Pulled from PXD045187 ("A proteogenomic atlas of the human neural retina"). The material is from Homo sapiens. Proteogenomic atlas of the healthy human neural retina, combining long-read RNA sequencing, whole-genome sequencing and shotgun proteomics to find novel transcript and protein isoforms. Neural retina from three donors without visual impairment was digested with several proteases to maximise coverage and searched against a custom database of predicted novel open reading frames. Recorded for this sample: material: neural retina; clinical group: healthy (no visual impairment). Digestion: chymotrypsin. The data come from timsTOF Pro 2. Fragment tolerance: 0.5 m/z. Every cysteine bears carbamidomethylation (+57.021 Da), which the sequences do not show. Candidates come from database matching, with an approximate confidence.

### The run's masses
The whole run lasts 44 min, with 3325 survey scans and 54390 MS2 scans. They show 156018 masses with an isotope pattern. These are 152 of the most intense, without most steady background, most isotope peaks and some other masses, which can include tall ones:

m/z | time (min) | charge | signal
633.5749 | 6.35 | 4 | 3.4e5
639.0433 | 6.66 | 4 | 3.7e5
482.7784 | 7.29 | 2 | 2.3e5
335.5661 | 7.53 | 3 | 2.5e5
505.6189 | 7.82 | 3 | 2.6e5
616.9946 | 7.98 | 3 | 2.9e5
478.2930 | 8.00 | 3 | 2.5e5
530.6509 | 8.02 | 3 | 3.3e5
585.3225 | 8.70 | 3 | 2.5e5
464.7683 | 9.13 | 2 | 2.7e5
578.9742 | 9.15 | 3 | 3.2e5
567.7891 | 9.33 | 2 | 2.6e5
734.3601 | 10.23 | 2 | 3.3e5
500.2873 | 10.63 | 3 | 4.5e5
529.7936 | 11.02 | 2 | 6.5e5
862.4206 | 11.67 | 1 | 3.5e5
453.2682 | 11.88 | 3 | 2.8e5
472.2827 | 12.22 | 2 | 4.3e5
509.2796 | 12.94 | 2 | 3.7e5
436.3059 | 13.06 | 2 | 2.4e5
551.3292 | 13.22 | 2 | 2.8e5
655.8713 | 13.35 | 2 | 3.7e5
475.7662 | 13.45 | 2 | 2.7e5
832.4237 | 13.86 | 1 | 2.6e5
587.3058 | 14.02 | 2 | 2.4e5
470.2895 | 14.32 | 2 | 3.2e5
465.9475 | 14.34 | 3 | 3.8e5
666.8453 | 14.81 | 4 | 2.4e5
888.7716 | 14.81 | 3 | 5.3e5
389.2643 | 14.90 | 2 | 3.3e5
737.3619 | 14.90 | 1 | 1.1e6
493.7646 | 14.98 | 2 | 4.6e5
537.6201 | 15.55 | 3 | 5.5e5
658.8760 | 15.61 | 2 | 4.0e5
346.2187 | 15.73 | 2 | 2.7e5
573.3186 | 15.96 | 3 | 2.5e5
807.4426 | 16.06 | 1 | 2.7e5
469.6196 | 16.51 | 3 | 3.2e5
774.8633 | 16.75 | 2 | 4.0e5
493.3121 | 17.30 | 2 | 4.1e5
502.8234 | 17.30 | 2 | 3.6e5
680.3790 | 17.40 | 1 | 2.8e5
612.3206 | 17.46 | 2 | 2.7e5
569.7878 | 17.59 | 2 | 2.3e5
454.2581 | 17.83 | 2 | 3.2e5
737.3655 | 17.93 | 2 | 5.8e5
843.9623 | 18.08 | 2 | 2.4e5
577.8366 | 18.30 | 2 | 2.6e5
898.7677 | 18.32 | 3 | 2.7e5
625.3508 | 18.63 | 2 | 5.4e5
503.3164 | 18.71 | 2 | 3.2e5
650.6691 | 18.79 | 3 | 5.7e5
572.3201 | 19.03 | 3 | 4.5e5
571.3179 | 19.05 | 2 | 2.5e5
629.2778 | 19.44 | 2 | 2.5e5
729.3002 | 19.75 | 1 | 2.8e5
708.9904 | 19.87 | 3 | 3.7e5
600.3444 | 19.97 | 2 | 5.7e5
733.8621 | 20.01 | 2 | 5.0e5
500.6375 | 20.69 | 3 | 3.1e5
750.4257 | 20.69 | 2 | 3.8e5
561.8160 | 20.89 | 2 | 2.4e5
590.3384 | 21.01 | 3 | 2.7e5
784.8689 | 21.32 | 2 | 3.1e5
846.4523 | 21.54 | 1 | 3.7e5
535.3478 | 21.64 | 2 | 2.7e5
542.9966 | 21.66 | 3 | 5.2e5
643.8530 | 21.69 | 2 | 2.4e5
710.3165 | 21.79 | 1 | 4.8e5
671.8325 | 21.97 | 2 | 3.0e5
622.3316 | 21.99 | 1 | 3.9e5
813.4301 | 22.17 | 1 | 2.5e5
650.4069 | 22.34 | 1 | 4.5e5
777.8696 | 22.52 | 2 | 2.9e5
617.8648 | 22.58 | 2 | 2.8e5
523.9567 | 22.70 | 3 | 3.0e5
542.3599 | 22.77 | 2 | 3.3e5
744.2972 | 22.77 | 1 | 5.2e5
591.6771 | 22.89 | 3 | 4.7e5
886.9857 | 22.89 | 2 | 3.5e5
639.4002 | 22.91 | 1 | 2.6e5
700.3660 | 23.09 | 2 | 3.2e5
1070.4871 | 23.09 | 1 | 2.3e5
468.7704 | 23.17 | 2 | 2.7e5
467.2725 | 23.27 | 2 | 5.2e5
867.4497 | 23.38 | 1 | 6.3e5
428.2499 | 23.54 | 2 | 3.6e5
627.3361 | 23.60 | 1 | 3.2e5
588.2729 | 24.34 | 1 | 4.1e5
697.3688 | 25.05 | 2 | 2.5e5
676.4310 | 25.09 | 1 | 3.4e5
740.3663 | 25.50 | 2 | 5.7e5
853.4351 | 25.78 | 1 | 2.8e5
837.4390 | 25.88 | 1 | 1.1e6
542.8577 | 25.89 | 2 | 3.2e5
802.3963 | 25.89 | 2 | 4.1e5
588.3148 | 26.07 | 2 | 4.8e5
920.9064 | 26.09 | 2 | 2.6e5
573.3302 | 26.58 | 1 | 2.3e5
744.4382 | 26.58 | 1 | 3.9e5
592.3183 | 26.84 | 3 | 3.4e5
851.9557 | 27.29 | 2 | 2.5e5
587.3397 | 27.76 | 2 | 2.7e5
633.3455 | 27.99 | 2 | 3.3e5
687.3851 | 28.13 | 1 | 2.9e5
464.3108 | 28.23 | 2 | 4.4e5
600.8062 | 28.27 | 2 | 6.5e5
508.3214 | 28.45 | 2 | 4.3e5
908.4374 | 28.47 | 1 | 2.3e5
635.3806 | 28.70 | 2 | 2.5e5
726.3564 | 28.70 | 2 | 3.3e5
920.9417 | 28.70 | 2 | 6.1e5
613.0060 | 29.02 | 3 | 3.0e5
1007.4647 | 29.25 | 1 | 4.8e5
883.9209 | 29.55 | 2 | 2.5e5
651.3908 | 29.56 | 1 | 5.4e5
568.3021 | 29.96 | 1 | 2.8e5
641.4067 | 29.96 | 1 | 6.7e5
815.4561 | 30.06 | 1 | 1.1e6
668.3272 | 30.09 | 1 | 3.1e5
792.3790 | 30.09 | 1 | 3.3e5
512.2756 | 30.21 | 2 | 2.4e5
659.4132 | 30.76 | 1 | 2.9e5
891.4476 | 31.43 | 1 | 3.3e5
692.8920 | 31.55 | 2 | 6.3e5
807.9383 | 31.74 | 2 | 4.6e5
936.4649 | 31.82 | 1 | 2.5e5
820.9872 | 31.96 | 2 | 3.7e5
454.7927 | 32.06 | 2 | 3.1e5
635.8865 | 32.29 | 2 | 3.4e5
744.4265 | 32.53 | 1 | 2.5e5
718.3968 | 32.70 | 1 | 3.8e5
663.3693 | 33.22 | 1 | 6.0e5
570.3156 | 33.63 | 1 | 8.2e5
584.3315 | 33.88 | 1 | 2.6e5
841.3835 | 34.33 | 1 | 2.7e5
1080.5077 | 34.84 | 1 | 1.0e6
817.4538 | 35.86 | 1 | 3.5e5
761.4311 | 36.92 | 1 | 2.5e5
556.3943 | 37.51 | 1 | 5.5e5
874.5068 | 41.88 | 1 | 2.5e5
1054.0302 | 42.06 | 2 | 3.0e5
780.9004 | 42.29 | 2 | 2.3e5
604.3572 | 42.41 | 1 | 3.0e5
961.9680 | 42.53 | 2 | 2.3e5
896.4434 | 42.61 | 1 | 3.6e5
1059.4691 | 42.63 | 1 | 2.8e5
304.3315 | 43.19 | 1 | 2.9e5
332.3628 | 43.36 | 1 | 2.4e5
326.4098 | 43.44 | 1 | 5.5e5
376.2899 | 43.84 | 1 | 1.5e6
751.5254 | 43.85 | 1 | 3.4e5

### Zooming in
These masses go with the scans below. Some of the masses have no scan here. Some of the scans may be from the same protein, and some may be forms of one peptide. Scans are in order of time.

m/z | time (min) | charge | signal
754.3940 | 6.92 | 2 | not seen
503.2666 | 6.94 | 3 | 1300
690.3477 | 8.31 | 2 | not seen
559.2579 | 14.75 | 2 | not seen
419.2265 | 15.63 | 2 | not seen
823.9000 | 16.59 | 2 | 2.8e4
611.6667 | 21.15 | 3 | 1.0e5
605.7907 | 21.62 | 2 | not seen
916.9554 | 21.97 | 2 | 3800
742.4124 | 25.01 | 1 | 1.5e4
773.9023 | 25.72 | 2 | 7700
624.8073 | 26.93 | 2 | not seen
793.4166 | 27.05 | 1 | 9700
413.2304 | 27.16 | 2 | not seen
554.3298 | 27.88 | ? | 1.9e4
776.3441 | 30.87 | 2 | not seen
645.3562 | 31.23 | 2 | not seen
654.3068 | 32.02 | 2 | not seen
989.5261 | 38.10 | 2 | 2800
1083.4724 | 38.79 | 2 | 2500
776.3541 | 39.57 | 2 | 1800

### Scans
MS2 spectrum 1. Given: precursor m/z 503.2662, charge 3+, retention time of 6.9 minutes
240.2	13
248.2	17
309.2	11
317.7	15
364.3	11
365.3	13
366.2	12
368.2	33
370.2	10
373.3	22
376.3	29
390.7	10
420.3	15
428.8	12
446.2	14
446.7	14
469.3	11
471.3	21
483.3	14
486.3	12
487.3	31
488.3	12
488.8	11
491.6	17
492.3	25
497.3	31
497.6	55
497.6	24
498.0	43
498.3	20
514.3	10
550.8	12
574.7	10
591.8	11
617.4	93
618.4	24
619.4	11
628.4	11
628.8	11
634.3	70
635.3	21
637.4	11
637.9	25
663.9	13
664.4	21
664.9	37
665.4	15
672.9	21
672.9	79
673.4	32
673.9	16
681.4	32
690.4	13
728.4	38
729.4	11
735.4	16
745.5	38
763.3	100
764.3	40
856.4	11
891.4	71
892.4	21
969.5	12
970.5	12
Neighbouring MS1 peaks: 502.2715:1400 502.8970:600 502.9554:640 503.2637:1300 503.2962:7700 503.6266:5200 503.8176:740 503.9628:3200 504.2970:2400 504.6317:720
Matched peaks:
763.3: b6
617.4: y5
672.9: y11++
891.4: b7
634.3: b5
497.6: precursor-H2O+++
764.3: b6 M+1
745.5: y6
681.4: b11++
376.3: y3
618.4: y5 M+1
635.3: b5 M+1
892.4: b7 M+1
248.2: y2
317.7: b5++
446.2: b7++
486.3: y4-H2O or y8-H2O++
637.4: y10++
Likeliest peptide: YARQDEQLQKTK
Estimated confidence: near certain
Close rivals: none found
Source protein: Clathrin light chain A (CLTA, P09496)

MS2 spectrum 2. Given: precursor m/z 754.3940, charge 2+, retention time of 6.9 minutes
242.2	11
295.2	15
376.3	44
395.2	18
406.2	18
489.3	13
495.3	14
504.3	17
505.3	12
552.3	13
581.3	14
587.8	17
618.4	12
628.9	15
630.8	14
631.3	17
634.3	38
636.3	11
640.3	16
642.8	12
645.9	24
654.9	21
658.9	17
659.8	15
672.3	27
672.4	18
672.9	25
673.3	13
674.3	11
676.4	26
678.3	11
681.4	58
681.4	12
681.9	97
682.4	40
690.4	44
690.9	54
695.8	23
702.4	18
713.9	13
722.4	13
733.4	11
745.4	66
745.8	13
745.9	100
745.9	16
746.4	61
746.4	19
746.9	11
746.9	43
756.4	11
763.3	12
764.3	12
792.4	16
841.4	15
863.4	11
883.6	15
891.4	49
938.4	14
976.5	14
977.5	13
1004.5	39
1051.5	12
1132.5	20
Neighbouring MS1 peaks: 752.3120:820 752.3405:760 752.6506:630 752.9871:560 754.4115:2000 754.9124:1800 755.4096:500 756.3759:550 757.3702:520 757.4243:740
Same neutral mass as scan 1, in a different charge state and at about the same time. The peaks in common include that scan's b5, b6, b7, b11++ and y3.
Matched peaks:
681.4: b11++
891.4: b7
376.3: y3
1004.5: b8
634.3: b5
1132.5: b9
504.3: y4
976.5: a8
495.3: y8++
763.3: b6
863.4: a7
Likeliest peptide: YARQDEQLQKTK
Estimated confidence: near certain
Close rivals: none found
Source protein: Clathrin light chain A (CLTA, P09496)

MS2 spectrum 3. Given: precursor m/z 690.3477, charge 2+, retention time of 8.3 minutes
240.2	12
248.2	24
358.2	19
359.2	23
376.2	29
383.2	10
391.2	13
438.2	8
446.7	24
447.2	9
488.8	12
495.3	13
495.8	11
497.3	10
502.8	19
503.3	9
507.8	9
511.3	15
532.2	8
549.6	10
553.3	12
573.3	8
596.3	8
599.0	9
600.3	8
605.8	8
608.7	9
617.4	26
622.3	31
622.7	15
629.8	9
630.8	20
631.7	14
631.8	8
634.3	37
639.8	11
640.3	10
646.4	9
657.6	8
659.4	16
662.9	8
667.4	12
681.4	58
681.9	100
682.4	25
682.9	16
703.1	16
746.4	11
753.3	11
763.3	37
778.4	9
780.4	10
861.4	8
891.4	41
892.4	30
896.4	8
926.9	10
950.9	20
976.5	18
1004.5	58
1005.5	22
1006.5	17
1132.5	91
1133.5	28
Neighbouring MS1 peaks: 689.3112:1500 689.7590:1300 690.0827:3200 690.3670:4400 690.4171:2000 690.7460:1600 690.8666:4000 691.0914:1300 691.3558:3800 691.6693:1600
Relative to scan 2, the neutral mass is about 128.09 Da lighter. Shared peaks include that scan's b5, b6, b7, b8 and b9. Moved by the same mass: that scan's y3 to 248.2 (y2 here), y4 to 376.2 (y3 here).
Matched peaks:
1132.5: b9
1004.5: b8
681.4: precursor-H2O++
891.4: b7
634.3: b5
763.3: b6
892.4: b7 M+1
376.2: y3
1133.5: b9 M+1
617.4: y5
248.2: y2
359.2: y3-NH3
1005.5: b8 M+1
358.2: y3-H2O
391.2: b3
495.3: y8++
746.4: y6
861.4: y7
573.3: y9++
Likeliest peptide: YARQDEQLQKT
Estimated confidence: near certain
Close rivals: none found
Source protein: Clathrin light chain A (CLTA, P09496)

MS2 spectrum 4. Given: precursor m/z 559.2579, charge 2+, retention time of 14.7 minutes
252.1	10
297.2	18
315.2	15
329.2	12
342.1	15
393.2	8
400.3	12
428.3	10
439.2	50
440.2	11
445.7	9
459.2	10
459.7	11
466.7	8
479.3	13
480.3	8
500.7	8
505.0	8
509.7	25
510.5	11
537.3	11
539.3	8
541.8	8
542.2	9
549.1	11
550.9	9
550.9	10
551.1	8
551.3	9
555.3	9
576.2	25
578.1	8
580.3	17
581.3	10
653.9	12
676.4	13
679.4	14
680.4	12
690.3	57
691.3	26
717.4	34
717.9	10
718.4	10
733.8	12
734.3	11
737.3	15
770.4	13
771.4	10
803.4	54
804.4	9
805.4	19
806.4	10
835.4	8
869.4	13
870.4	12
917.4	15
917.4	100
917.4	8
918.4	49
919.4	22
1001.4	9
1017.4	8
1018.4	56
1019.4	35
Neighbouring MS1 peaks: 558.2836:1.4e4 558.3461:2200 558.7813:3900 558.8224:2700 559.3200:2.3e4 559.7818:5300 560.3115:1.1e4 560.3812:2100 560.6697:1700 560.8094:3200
Matched peaks:
917.4: y7
690.3: y5
1018.4: y8
803.4: y6
439.2: y3
1019.4: y8 M+1
691.3: y5 M+1
509.7: y8++
576.2: y4
297.2: b3-H2O
315.2: b3
342.1: y2
679.4: b6
400.3: a4
440.2: y3 M+1
428.3: b4
459.2: y7++
1001.4: y8-NH3
542.2: b5
804.4: y6 M+1
Likeliest peptide: VTNINHPCY
Estimated confidence: near certain
Close rivals: none found
Source protein: Clathrin light chain A (CLTA, P09496)

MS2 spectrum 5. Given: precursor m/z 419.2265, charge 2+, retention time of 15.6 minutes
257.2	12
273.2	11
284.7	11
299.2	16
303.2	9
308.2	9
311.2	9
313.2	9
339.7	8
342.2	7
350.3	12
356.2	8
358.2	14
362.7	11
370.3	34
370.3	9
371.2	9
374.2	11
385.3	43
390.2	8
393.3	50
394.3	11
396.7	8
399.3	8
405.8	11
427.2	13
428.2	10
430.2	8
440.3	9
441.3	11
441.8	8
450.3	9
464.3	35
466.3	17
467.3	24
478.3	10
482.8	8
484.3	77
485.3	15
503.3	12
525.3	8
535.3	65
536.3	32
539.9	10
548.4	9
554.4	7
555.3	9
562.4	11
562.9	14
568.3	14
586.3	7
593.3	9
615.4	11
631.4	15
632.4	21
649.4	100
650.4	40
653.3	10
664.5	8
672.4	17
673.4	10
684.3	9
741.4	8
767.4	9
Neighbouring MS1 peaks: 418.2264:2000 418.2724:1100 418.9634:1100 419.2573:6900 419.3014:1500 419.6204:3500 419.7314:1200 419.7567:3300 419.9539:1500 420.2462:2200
Matched peaks:
649.4: y6
535.3: y5
393.3: y3
650.4: y6 M+1
464.3: y4
632.4: y6-NH3
672.4: b7
427.2: b5-H2O
374.2: b4
394.3: y3 M+1
555.3: b6-H2O
303.2: b3
356.2: b4-H2O
Likeliest peptide: STNAAKVF
Estimated confidence: near certain
Close rivals: none found
Source protein: Dihydropyrimidinase-related protein 2 (DPYSL2, Q16555)

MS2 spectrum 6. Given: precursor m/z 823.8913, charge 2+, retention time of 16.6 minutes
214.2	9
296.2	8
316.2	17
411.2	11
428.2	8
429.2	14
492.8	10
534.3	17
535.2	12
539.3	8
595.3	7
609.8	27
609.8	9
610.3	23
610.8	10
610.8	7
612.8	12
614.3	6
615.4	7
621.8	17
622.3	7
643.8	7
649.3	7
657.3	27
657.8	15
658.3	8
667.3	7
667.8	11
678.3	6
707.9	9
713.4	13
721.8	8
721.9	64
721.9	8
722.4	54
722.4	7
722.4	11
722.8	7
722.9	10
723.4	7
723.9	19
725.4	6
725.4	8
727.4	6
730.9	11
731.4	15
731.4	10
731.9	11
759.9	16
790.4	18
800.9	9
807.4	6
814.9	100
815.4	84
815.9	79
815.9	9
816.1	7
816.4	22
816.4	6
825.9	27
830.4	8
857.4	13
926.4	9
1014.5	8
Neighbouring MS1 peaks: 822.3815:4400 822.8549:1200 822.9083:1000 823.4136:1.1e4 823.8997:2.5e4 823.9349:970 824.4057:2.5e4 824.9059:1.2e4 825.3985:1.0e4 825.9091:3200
Matched peaks:
814.9: precursor-H2O++
721.9: b13++
609.8: y10++
723.9: y12++
790.4: y6
534.3: y4
316.2: y2-H2O
429.2: b4
857.4: b8
411.2: b4-H2O
296.2: b3-H2O
667.3: y11++
614.3: b6
Likeliest peptide: EALDANSRKQEAEW
Estimated confidence: near certain
Close rivals: none found
Source protein: Clathrin light chain A (CLTA, P09496)

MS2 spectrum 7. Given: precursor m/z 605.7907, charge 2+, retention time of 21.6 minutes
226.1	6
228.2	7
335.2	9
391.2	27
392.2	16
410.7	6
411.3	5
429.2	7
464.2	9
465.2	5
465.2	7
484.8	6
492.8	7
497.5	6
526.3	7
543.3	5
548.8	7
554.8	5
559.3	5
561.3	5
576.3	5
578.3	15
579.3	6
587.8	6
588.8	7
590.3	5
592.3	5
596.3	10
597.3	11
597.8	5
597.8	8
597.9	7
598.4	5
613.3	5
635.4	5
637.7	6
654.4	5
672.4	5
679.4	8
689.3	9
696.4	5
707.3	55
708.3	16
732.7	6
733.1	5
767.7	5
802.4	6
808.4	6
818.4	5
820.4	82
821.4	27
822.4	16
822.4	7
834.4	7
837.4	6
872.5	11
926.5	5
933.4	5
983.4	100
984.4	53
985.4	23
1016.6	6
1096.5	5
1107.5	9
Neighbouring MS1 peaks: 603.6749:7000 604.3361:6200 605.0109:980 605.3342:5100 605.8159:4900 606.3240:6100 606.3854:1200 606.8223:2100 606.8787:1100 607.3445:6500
Matched peaks:
983.4: y8
820.4: y7
707.3: y6
984.4: y8 M+1
391.2: b3
821.4: y7 M+1
708.3: y6 M+1
578.3: y5
335.2: y3
689.3: y6-H2O
464.2: y4
228.2: b2
548.8: y9++
579.3: y5 M+1
410.7: y7++
802.4: y7-H2O
1096.5: y9
933.4: b8
561.3: y5-NH3
Likeliest peptide: NLYIENEGKM
Estimated confidence: near certain
Close rivals: none found
Source protein: Heat shock 70 kDa protein 4 (HSPA4, P34932)

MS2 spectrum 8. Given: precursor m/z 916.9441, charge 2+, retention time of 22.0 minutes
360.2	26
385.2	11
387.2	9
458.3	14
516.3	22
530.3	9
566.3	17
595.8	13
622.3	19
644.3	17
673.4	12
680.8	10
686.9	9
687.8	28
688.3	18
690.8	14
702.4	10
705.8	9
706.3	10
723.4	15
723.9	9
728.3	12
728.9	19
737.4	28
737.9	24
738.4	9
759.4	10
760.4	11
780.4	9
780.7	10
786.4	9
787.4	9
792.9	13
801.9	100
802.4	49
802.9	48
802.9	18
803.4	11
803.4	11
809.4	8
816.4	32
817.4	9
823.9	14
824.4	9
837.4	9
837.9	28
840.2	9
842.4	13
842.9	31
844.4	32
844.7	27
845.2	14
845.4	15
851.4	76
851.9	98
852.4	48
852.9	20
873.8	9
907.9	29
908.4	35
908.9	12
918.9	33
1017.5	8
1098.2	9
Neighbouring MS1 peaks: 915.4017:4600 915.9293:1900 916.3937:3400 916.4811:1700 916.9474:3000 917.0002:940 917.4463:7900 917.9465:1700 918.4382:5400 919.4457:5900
Matched peaks:
801.9: b17++
851.4: b18++
816.4: y9
907.9: precursor-H2O++
360.2: y3
516.3: y5
458.3: b5
673.4: b7
759.4: y8
702.4: y7
387.2: b4
817.4: y9 M+1
1017.5: b10
Likeliest peptide: SVAEASKNETGGGEGVEVL
Estimated confidence: near certain
Close rivals: none found
Source protein: Phosphatidylinositol transfer protein alpha isoform (PITPNA, Q00169)

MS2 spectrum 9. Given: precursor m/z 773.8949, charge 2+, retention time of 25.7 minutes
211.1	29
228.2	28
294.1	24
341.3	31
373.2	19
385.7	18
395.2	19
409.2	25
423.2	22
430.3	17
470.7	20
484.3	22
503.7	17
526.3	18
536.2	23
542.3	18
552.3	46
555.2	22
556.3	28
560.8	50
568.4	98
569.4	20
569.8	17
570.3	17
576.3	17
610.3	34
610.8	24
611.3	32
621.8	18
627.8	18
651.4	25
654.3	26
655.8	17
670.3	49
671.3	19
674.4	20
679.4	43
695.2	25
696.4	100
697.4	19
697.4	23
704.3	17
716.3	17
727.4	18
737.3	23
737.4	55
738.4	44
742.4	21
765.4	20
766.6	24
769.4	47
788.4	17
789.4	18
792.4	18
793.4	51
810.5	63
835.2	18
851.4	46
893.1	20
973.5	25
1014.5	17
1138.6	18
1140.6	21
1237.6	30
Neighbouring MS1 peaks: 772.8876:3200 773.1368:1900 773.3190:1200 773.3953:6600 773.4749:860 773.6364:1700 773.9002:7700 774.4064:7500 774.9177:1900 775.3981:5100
Matched peaks:
696.4: b6
568.4: b5
810.5: b7
737.4: y7
793.4: b7-NH3
851.4: y8
679.4: b6-NH3
341.3: b3
1237.6: b12
211.1: b2-NH3
228.2: b2
409.2: y3
536.2: y5-NH3
569.4: b5 M+1
697.4: b6 M+1
792.4: b7-H2O
1138.6: b11
Likeliest peptide: QVIQVQNPSGSVQY
Estimated confidence: near certain
Close rivals: none found
Source protein: Transcription factor Sp4 (SP4, Q02446)

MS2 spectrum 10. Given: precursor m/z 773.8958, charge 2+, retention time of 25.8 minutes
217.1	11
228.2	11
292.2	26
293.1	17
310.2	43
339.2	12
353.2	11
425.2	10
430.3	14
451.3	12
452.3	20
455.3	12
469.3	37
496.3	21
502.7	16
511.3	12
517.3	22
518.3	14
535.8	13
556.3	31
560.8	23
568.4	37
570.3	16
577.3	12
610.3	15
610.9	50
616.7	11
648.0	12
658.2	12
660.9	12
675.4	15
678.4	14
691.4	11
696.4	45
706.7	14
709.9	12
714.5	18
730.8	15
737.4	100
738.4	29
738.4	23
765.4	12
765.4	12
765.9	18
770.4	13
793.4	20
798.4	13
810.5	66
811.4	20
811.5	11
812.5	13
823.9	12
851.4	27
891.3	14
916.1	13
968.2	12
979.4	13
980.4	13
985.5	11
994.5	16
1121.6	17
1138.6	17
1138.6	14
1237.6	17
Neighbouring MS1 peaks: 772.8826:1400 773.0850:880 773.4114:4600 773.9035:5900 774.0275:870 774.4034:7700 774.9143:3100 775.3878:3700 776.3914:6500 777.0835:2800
Same precursor as scan 9 and at about the same time. The peaks in common include that scan's b2, b5, b6, b7, b11, b12, y7 and y8.
Matched peaks:
737.4: y7
810.5: b7
696.4: b6
310.2: y2
568.4: b5
469.3: b4
738.4: y7 M+1
851.4: y8
292.2: y2-H2O
496.3: y4
452.3: b4-NH3
793.4: b7-NH3
811.4: b7 M+1
1121.6: b11-NH3
1138.6: b11
1237.6: b12
994.5: b9
678.4: b6-H2O
979.4: y9
451.3: b4-H2O
228.2: b2
Likeliest peptide: QVIQVQNPSGSVQY
Estimated confidence: near certain
Close rivals: none found
Source protein: Transcription factor Sp4 (SP4, Q02446)

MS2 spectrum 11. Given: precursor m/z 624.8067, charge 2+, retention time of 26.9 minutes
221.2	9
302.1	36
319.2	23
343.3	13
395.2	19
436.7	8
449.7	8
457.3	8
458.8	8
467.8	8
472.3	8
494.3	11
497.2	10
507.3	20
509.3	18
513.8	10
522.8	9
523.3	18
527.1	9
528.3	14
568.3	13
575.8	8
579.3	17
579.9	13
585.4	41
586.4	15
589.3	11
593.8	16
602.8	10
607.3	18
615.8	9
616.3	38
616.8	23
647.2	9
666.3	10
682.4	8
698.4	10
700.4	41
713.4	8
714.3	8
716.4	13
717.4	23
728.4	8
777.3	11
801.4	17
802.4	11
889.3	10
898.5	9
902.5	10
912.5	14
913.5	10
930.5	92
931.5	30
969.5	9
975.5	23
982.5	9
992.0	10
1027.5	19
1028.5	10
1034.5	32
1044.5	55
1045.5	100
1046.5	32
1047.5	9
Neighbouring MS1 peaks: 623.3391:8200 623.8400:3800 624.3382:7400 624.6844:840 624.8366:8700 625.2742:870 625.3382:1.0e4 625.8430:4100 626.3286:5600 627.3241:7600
Matched peaks:
930.5: b8
1044.5: b9
585.4: b5
700.4: b6
302.1: y2-NH3
1034.5: y8
931.5: b8 M+1
319.2: y2
1027.5: b9-NH3
801.4: b7
586.4: b5 M+1
912.5: b8-H2O
343.3: b3
568.3: b5-NH3
802.4: b7 M+1
1028.5: b9-NH3 M+1
889.3: y7-NH3
647.2: y5-NH3
615.8: precursor-H2O++
682.4: b6-H2O
Likeliest peptide: TLKLEDTENW
Estimated confidence: near certain
Close rivals: none found
Source protein: Heat shock 70 kDa protein 4 (HSPA4, P34932)

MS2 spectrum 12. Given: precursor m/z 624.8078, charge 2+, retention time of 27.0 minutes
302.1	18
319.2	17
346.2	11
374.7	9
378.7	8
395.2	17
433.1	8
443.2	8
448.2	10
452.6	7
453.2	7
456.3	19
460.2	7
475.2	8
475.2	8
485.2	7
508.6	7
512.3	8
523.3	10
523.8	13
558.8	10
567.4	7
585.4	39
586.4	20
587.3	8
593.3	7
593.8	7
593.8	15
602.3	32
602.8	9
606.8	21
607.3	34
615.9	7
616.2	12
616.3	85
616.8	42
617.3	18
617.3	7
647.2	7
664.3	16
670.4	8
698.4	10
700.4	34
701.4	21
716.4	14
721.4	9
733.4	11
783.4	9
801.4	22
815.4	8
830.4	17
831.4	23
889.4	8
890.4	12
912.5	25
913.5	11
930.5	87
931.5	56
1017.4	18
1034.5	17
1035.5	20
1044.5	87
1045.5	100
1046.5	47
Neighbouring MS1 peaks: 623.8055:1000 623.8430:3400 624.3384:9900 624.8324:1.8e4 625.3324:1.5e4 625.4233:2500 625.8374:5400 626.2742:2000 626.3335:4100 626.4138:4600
Same precursor as scan 11 and at about the same time. Shared peaks include scan 11's b5, b6, b7, b8, b9, y2 and y8.
Matched peaks:
930.5: b8
1044.5: b9
931.5: b8 M+1
585.4: b5
700.4: b6
912.5: b8-H2O
801.4: b7
586.4: b5 M+1
456.3: b4
302.1: y2-NH3
1017.4: y8-NH3
1034.5: y8
319.2: y2
664.3: y5
448.2: y3
783.4: b7-H2O
889.4: y7-NH3
615.9: precursor-H2O++
567.4: b5-H2O
647.2: y5-NH3
Likeliest peptide: TLKLEDTENW
Estimated confidence: near certain
Close rivals: none found
Source protein: Heat shock 70 kDa protein 4 (HSPA4, P34932)

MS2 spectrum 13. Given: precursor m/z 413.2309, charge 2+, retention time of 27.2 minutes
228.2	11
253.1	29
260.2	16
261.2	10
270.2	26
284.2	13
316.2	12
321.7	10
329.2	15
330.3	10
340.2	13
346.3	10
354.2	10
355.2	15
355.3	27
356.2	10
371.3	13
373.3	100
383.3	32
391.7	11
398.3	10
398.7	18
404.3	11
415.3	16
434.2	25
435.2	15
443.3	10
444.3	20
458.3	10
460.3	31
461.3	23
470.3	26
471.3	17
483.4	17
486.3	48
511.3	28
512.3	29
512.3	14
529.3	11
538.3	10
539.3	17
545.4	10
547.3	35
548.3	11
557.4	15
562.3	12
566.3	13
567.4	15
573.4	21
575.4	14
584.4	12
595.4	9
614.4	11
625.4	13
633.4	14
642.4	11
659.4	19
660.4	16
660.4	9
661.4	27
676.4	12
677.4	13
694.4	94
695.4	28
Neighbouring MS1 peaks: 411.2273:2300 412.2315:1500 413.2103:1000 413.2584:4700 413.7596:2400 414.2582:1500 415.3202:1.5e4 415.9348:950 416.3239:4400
Matched peaks:
373.3: b3
694.4: y6
486.3: b4
253.1: y2
695.4: y6 M+1
355.3: b3-H2O
573.4: b5
260.2: b2
566.3: y5
340.2: y3
642.4: b6-H2O
404.3: precursor-H2O++
Likeliest peptide: MKIISSF
Estimated confidence: near certain
Close rivals: none found
Source protein: Heat shock 70 kDa protein 4 (HSPA4, P34932)

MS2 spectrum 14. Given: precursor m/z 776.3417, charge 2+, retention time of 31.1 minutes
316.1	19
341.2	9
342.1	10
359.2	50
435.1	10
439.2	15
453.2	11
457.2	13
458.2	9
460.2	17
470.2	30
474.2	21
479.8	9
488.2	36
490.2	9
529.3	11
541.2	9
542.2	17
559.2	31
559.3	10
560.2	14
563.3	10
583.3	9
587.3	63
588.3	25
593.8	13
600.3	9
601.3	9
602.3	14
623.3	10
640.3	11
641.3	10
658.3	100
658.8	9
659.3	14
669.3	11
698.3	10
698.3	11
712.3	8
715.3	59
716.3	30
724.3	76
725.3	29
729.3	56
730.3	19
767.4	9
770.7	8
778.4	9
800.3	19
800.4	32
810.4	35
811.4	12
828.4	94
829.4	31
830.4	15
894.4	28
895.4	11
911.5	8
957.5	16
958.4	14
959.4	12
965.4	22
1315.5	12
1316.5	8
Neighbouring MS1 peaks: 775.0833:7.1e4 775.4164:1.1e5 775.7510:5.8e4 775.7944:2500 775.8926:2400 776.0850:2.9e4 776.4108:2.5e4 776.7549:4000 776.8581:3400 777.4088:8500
Matched peaks:
658.3: b6
828.4: b8
724.3: y6
587.3: b5
715.3: b7
810.4: b8-H2O
829.4: b8 M+1
716.3: b7 M+1
725.3: y6 M+1
894.4: y8
588.3: b5 M+1
965.4: y9
474.2: b4
957.5: b9
457.2: b4-NH3
1315.5: b12
640.3: b6-H2O
698.3: b7-NH3
895.4: y8 M+1
559.3: a5
767.4: precursor-H2O++
1316.5: b12 M+1
Likeliest peptide: QESEIAGIENDEAF
Estimated confidence: near certain
Close rivals: none found
Source protein: Clathrin light chain A (CLTA, P09496)

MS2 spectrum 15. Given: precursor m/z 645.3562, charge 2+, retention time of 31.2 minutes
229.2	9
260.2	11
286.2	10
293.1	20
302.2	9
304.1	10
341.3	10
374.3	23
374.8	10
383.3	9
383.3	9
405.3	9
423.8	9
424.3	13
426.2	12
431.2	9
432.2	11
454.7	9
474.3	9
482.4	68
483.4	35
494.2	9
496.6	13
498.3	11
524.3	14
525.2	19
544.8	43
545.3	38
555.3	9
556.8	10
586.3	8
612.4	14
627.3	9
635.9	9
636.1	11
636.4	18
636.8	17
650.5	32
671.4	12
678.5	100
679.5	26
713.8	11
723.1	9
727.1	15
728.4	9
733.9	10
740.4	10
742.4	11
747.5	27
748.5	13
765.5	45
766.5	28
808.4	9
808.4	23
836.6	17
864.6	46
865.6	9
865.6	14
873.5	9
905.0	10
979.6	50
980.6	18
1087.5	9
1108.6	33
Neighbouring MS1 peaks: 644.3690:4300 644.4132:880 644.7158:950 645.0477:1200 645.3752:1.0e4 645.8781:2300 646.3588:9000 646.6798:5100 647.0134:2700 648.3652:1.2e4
Matched peaks:
678.5: b6
482.4: b4
979.6: b9
864.6: b8
765.5: b7
1108.6: b10
766.5: b7 M+1
747.5: b7-H2O
679.5: b6 M+1
808.4: y7
293.1: y2-H2O
525.2: y4
636.4: precursor-H2O++
980.6: b9 M+1
612.4: y5
426.2: y3
341.3: a3
865.6: b8 M+1
Likeliest peptide: RVILPVSVDEY
Estimated confidence: near certain
Close rivals: none found
Source protein: Phosphatidylinositol transfer protein alpha isoform (PITPNA, Q00169)

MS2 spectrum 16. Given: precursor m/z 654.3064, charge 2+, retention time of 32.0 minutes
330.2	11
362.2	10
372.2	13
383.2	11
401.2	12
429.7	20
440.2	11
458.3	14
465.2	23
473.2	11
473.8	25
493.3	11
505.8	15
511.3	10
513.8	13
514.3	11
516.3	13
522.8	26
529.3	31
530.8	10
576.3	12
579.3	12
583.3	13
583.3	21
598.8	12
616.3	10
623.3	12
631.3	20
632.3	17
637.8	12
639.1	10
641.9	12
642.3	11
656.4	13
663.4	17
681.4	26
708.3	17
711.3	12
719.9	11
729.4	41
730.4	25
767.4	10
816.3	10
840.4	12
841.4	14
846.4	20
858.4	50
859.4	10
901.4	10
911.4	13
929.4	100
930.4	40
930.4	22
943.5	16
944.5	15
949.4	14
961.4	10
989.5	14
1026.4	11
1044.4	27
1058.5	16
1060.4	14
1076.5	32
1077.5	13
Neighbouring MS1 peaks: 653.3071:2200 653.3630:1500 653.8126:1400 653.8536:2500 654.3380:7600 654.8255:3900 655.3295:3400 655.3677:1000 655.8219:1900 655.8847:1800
Matched peaks:
929.4: b9
858.4: b8
729.4: b7
930.4: b9 M+1
1076.5: b10
529.3: b5
730.4: b7 M+1
583.3: b6-NH3
708.3: y6
1058.5: b10-H2O
841.4: b8-NH3
458.3: b4
1077.5: b10 M+1
911.4: b9-H2O
711.3: b7-H2O
840.4: b8-H2O
579.3: y5
330.2: b3
440.2: b4-H2O
511.3: b5-H2O
859.4: b8 M+1
362.2: y3-NH3
961.4: y9-NH3
Likeliest peptide: SLEQAAEEAFVN
Estimated confidence: near certain
Close rivals: none found
Source protein: Clathrin light chain A (CLTA, P09496)

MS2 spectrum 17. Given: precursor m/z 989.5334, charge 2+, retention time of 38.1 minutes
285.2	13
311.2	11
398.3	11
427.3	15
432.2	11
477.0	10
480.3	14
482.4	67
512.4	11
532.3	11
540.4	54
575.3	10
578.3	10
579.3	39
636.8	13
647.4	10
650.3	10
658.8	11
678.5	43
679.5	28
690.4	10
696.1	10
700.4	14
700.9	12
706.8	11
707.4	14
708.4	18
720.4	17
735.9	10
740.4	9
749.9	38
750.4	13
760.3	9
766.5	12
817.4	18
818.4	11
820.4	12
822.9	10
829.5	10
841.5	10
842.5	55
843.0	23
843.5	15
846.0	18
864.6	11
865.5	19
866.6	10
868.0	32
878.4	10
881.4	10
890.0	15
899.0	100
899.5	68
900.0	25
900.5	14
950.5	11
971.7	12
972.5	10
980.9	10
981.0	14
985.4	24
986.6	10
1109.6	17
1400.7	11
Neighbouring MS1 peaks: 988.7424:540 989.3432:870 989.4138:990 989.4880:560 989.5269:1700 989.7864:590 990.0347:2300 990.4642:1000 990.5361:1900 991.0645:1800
Compared with scan 15, this peptide measures about 688.35 Da heavier. Shared peaks include scan 15's b4, b6 and b8.
Matched peaks:
899.0: b16++
482.4: b4
842.5: b15++
678.5: b6
579.3: y5
749.9: b13++
480.3: y4
707.4: y6
864.6: b8
690.4: y6-NH3
Likeliest peptide: RVILPVSVDEYQVGQLY
Estimated confidence: near certain
Close rivals: none found
Source protein: Phosphatidylinositol transfer protein alpha isoform (PITPNA, Q00169)

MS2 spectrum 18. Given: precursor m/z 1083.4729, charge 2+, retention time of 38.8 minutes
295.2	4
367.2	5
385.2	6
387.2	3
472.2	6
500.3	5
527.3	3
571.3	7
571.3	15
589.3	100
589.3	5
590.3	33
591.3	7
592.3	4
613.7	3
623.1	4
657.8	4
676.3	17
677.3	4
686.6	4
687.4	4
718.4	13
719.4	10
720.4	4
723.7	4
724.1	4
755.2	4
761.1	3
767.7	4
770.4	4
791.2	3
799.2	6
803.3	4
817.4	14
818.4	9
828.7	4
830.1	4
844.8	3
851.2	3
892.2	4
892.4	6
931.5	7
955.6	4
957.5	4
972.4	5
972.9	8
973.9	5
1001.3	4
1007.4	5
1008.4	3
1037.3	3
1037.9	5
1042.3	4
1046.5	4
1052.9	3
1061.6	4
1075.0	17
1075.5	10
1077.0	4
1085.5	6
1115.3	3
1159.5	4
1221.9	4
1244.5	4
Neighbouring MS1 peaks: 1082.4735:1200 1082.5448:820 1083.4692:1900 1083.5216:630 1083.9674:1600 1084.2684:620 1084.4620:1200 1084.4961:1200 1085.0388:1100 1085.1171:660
Matched peaks:
589.3: y5
676.3: y6
571.3: b6
817.4: b8
718.4: b7
818.4: b8 M+1
931.5: b9
892.4: y8
472.2: a5
1007.4: y9
500.3: b5
677.3: y6 M+1
1159.5: b11
1046.5: b10
1008.4: y9 M+1
Likeliest peptide: VAAEEAFVNDIDESSPGTEW
Estimated confidence: near certain
Close rivals: none found
Source protein: a variant or close relative of Clathrin light chain A (CLTA, P09496)

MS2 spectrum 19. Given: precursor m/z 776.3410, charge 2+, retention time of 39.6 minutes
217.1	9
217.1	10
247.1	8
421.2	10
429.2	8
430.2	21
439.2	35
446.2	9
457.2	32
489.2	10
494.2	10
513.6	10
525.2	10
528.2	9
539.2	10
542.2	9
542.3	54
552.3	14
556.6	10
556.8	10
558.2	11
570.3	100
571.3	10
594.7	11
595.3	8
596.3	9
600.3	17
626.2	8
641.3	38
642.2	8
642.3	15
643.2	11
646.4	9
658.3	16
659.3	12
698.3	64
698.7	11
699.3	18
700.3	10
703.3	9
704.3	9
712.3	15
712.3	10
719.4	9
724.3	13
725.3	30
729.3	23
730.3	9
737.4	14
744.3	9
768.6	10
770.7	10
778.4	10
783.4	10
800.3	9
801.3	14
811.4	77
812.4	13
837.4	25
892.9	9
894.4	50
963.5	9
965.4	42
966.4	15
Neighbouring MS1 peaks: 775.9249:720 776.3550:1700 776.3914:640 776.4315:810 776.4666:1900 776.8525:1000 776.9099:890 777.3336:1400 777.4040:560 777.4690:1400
Same precursor as scan 14, but 8 min later. Shared peaks include scan 14's b6, y6, y8 and y9.
Matched peaks:
570.3: b5-NH3
811.4: b8-NH3
698.3: b7-NH3
894.4: y8
965.4: y9
641.3: b6-NH3
457.2: b4-NH3
837.4: y7
658.3: b6
966.4: y9 M+1
724.3: y6
812.4: b8-NH3 M+1
571.3: b5-NH3 M+1
446.2: a4
642.2: b6-NH3 M+1
595.3: y5
Likeliest peptide: QESEIAGIENDEAF
Estimated confidence: very likely
Close rivals: none found
Source protein: Clathrin light chain A (CLTA, P09496)

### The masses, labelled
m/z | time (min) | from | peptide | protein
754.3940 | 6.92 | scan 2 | YARQDEQLQKTK | CLTA
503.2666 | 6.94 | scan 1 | YARQDEQLQKTK | CLTA
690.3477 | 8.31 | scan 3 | YARQDEQLQKT | CLTA
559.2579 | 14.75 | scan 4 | VTNINHPCY | CLTA
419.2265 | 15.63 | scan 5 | STNAAKVF | DPYSL2
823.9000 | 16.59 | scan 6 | EALDANSRKQEAEW | CLTA
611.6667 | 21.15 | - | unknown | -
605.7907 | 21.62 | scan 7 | NLYIENEGKM | HSPA4
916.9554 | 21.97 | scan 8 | SVAEASKNETGGGEGVEVL | PITPNA
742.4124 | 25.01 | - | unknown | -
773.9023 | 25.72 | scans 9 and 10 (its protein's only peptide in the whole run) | QVIQVQNPSGSVQY | SP4 (rests on one peptide)
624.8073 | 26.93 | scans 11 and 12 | TLKLEDTENW | HSPA4
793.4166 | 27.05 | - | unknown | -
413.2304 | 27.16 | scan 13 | MKIISSF | HSPA4
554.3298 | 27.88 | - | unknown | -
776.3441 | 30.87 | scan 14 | QESEIAGIENDEAF | CLTA
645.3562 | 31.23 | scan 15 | RVILPVSVDEY | PITPNA
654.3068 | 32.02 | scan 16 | SLEQAAEEAFVN | CLTA
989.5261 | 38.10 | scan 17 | RVILPVSVDEYQVGQLY | PITPNA
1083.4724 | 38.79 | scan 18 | VAAEEAFVNDIDESSPGTEW | a variant or close relative of CLTA
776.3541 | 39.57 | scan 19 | QESEIAGIENDEAF | CLTA

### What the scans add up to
- Scans 1, 2, 3, 4, 6, 14, 16, 18 and 19: 7 peptides of Clathrin light chain A (CLTA, P09496) or of its close relatives.
- Scans 7, 11, 12 and 13: 3 peptides of Heat shock 70 kDa protein 4 (HSPA4, P34932). These scans cover residues 595-604, 649-658 and 710-716 of its 840 residues.
- Scans 8, 15 and 17: 3 peptides of Phosphatidylinositol transfer protein alpha isoform (PITPNA, Q00169). These scans cover residues 8-43 of its 270 residues.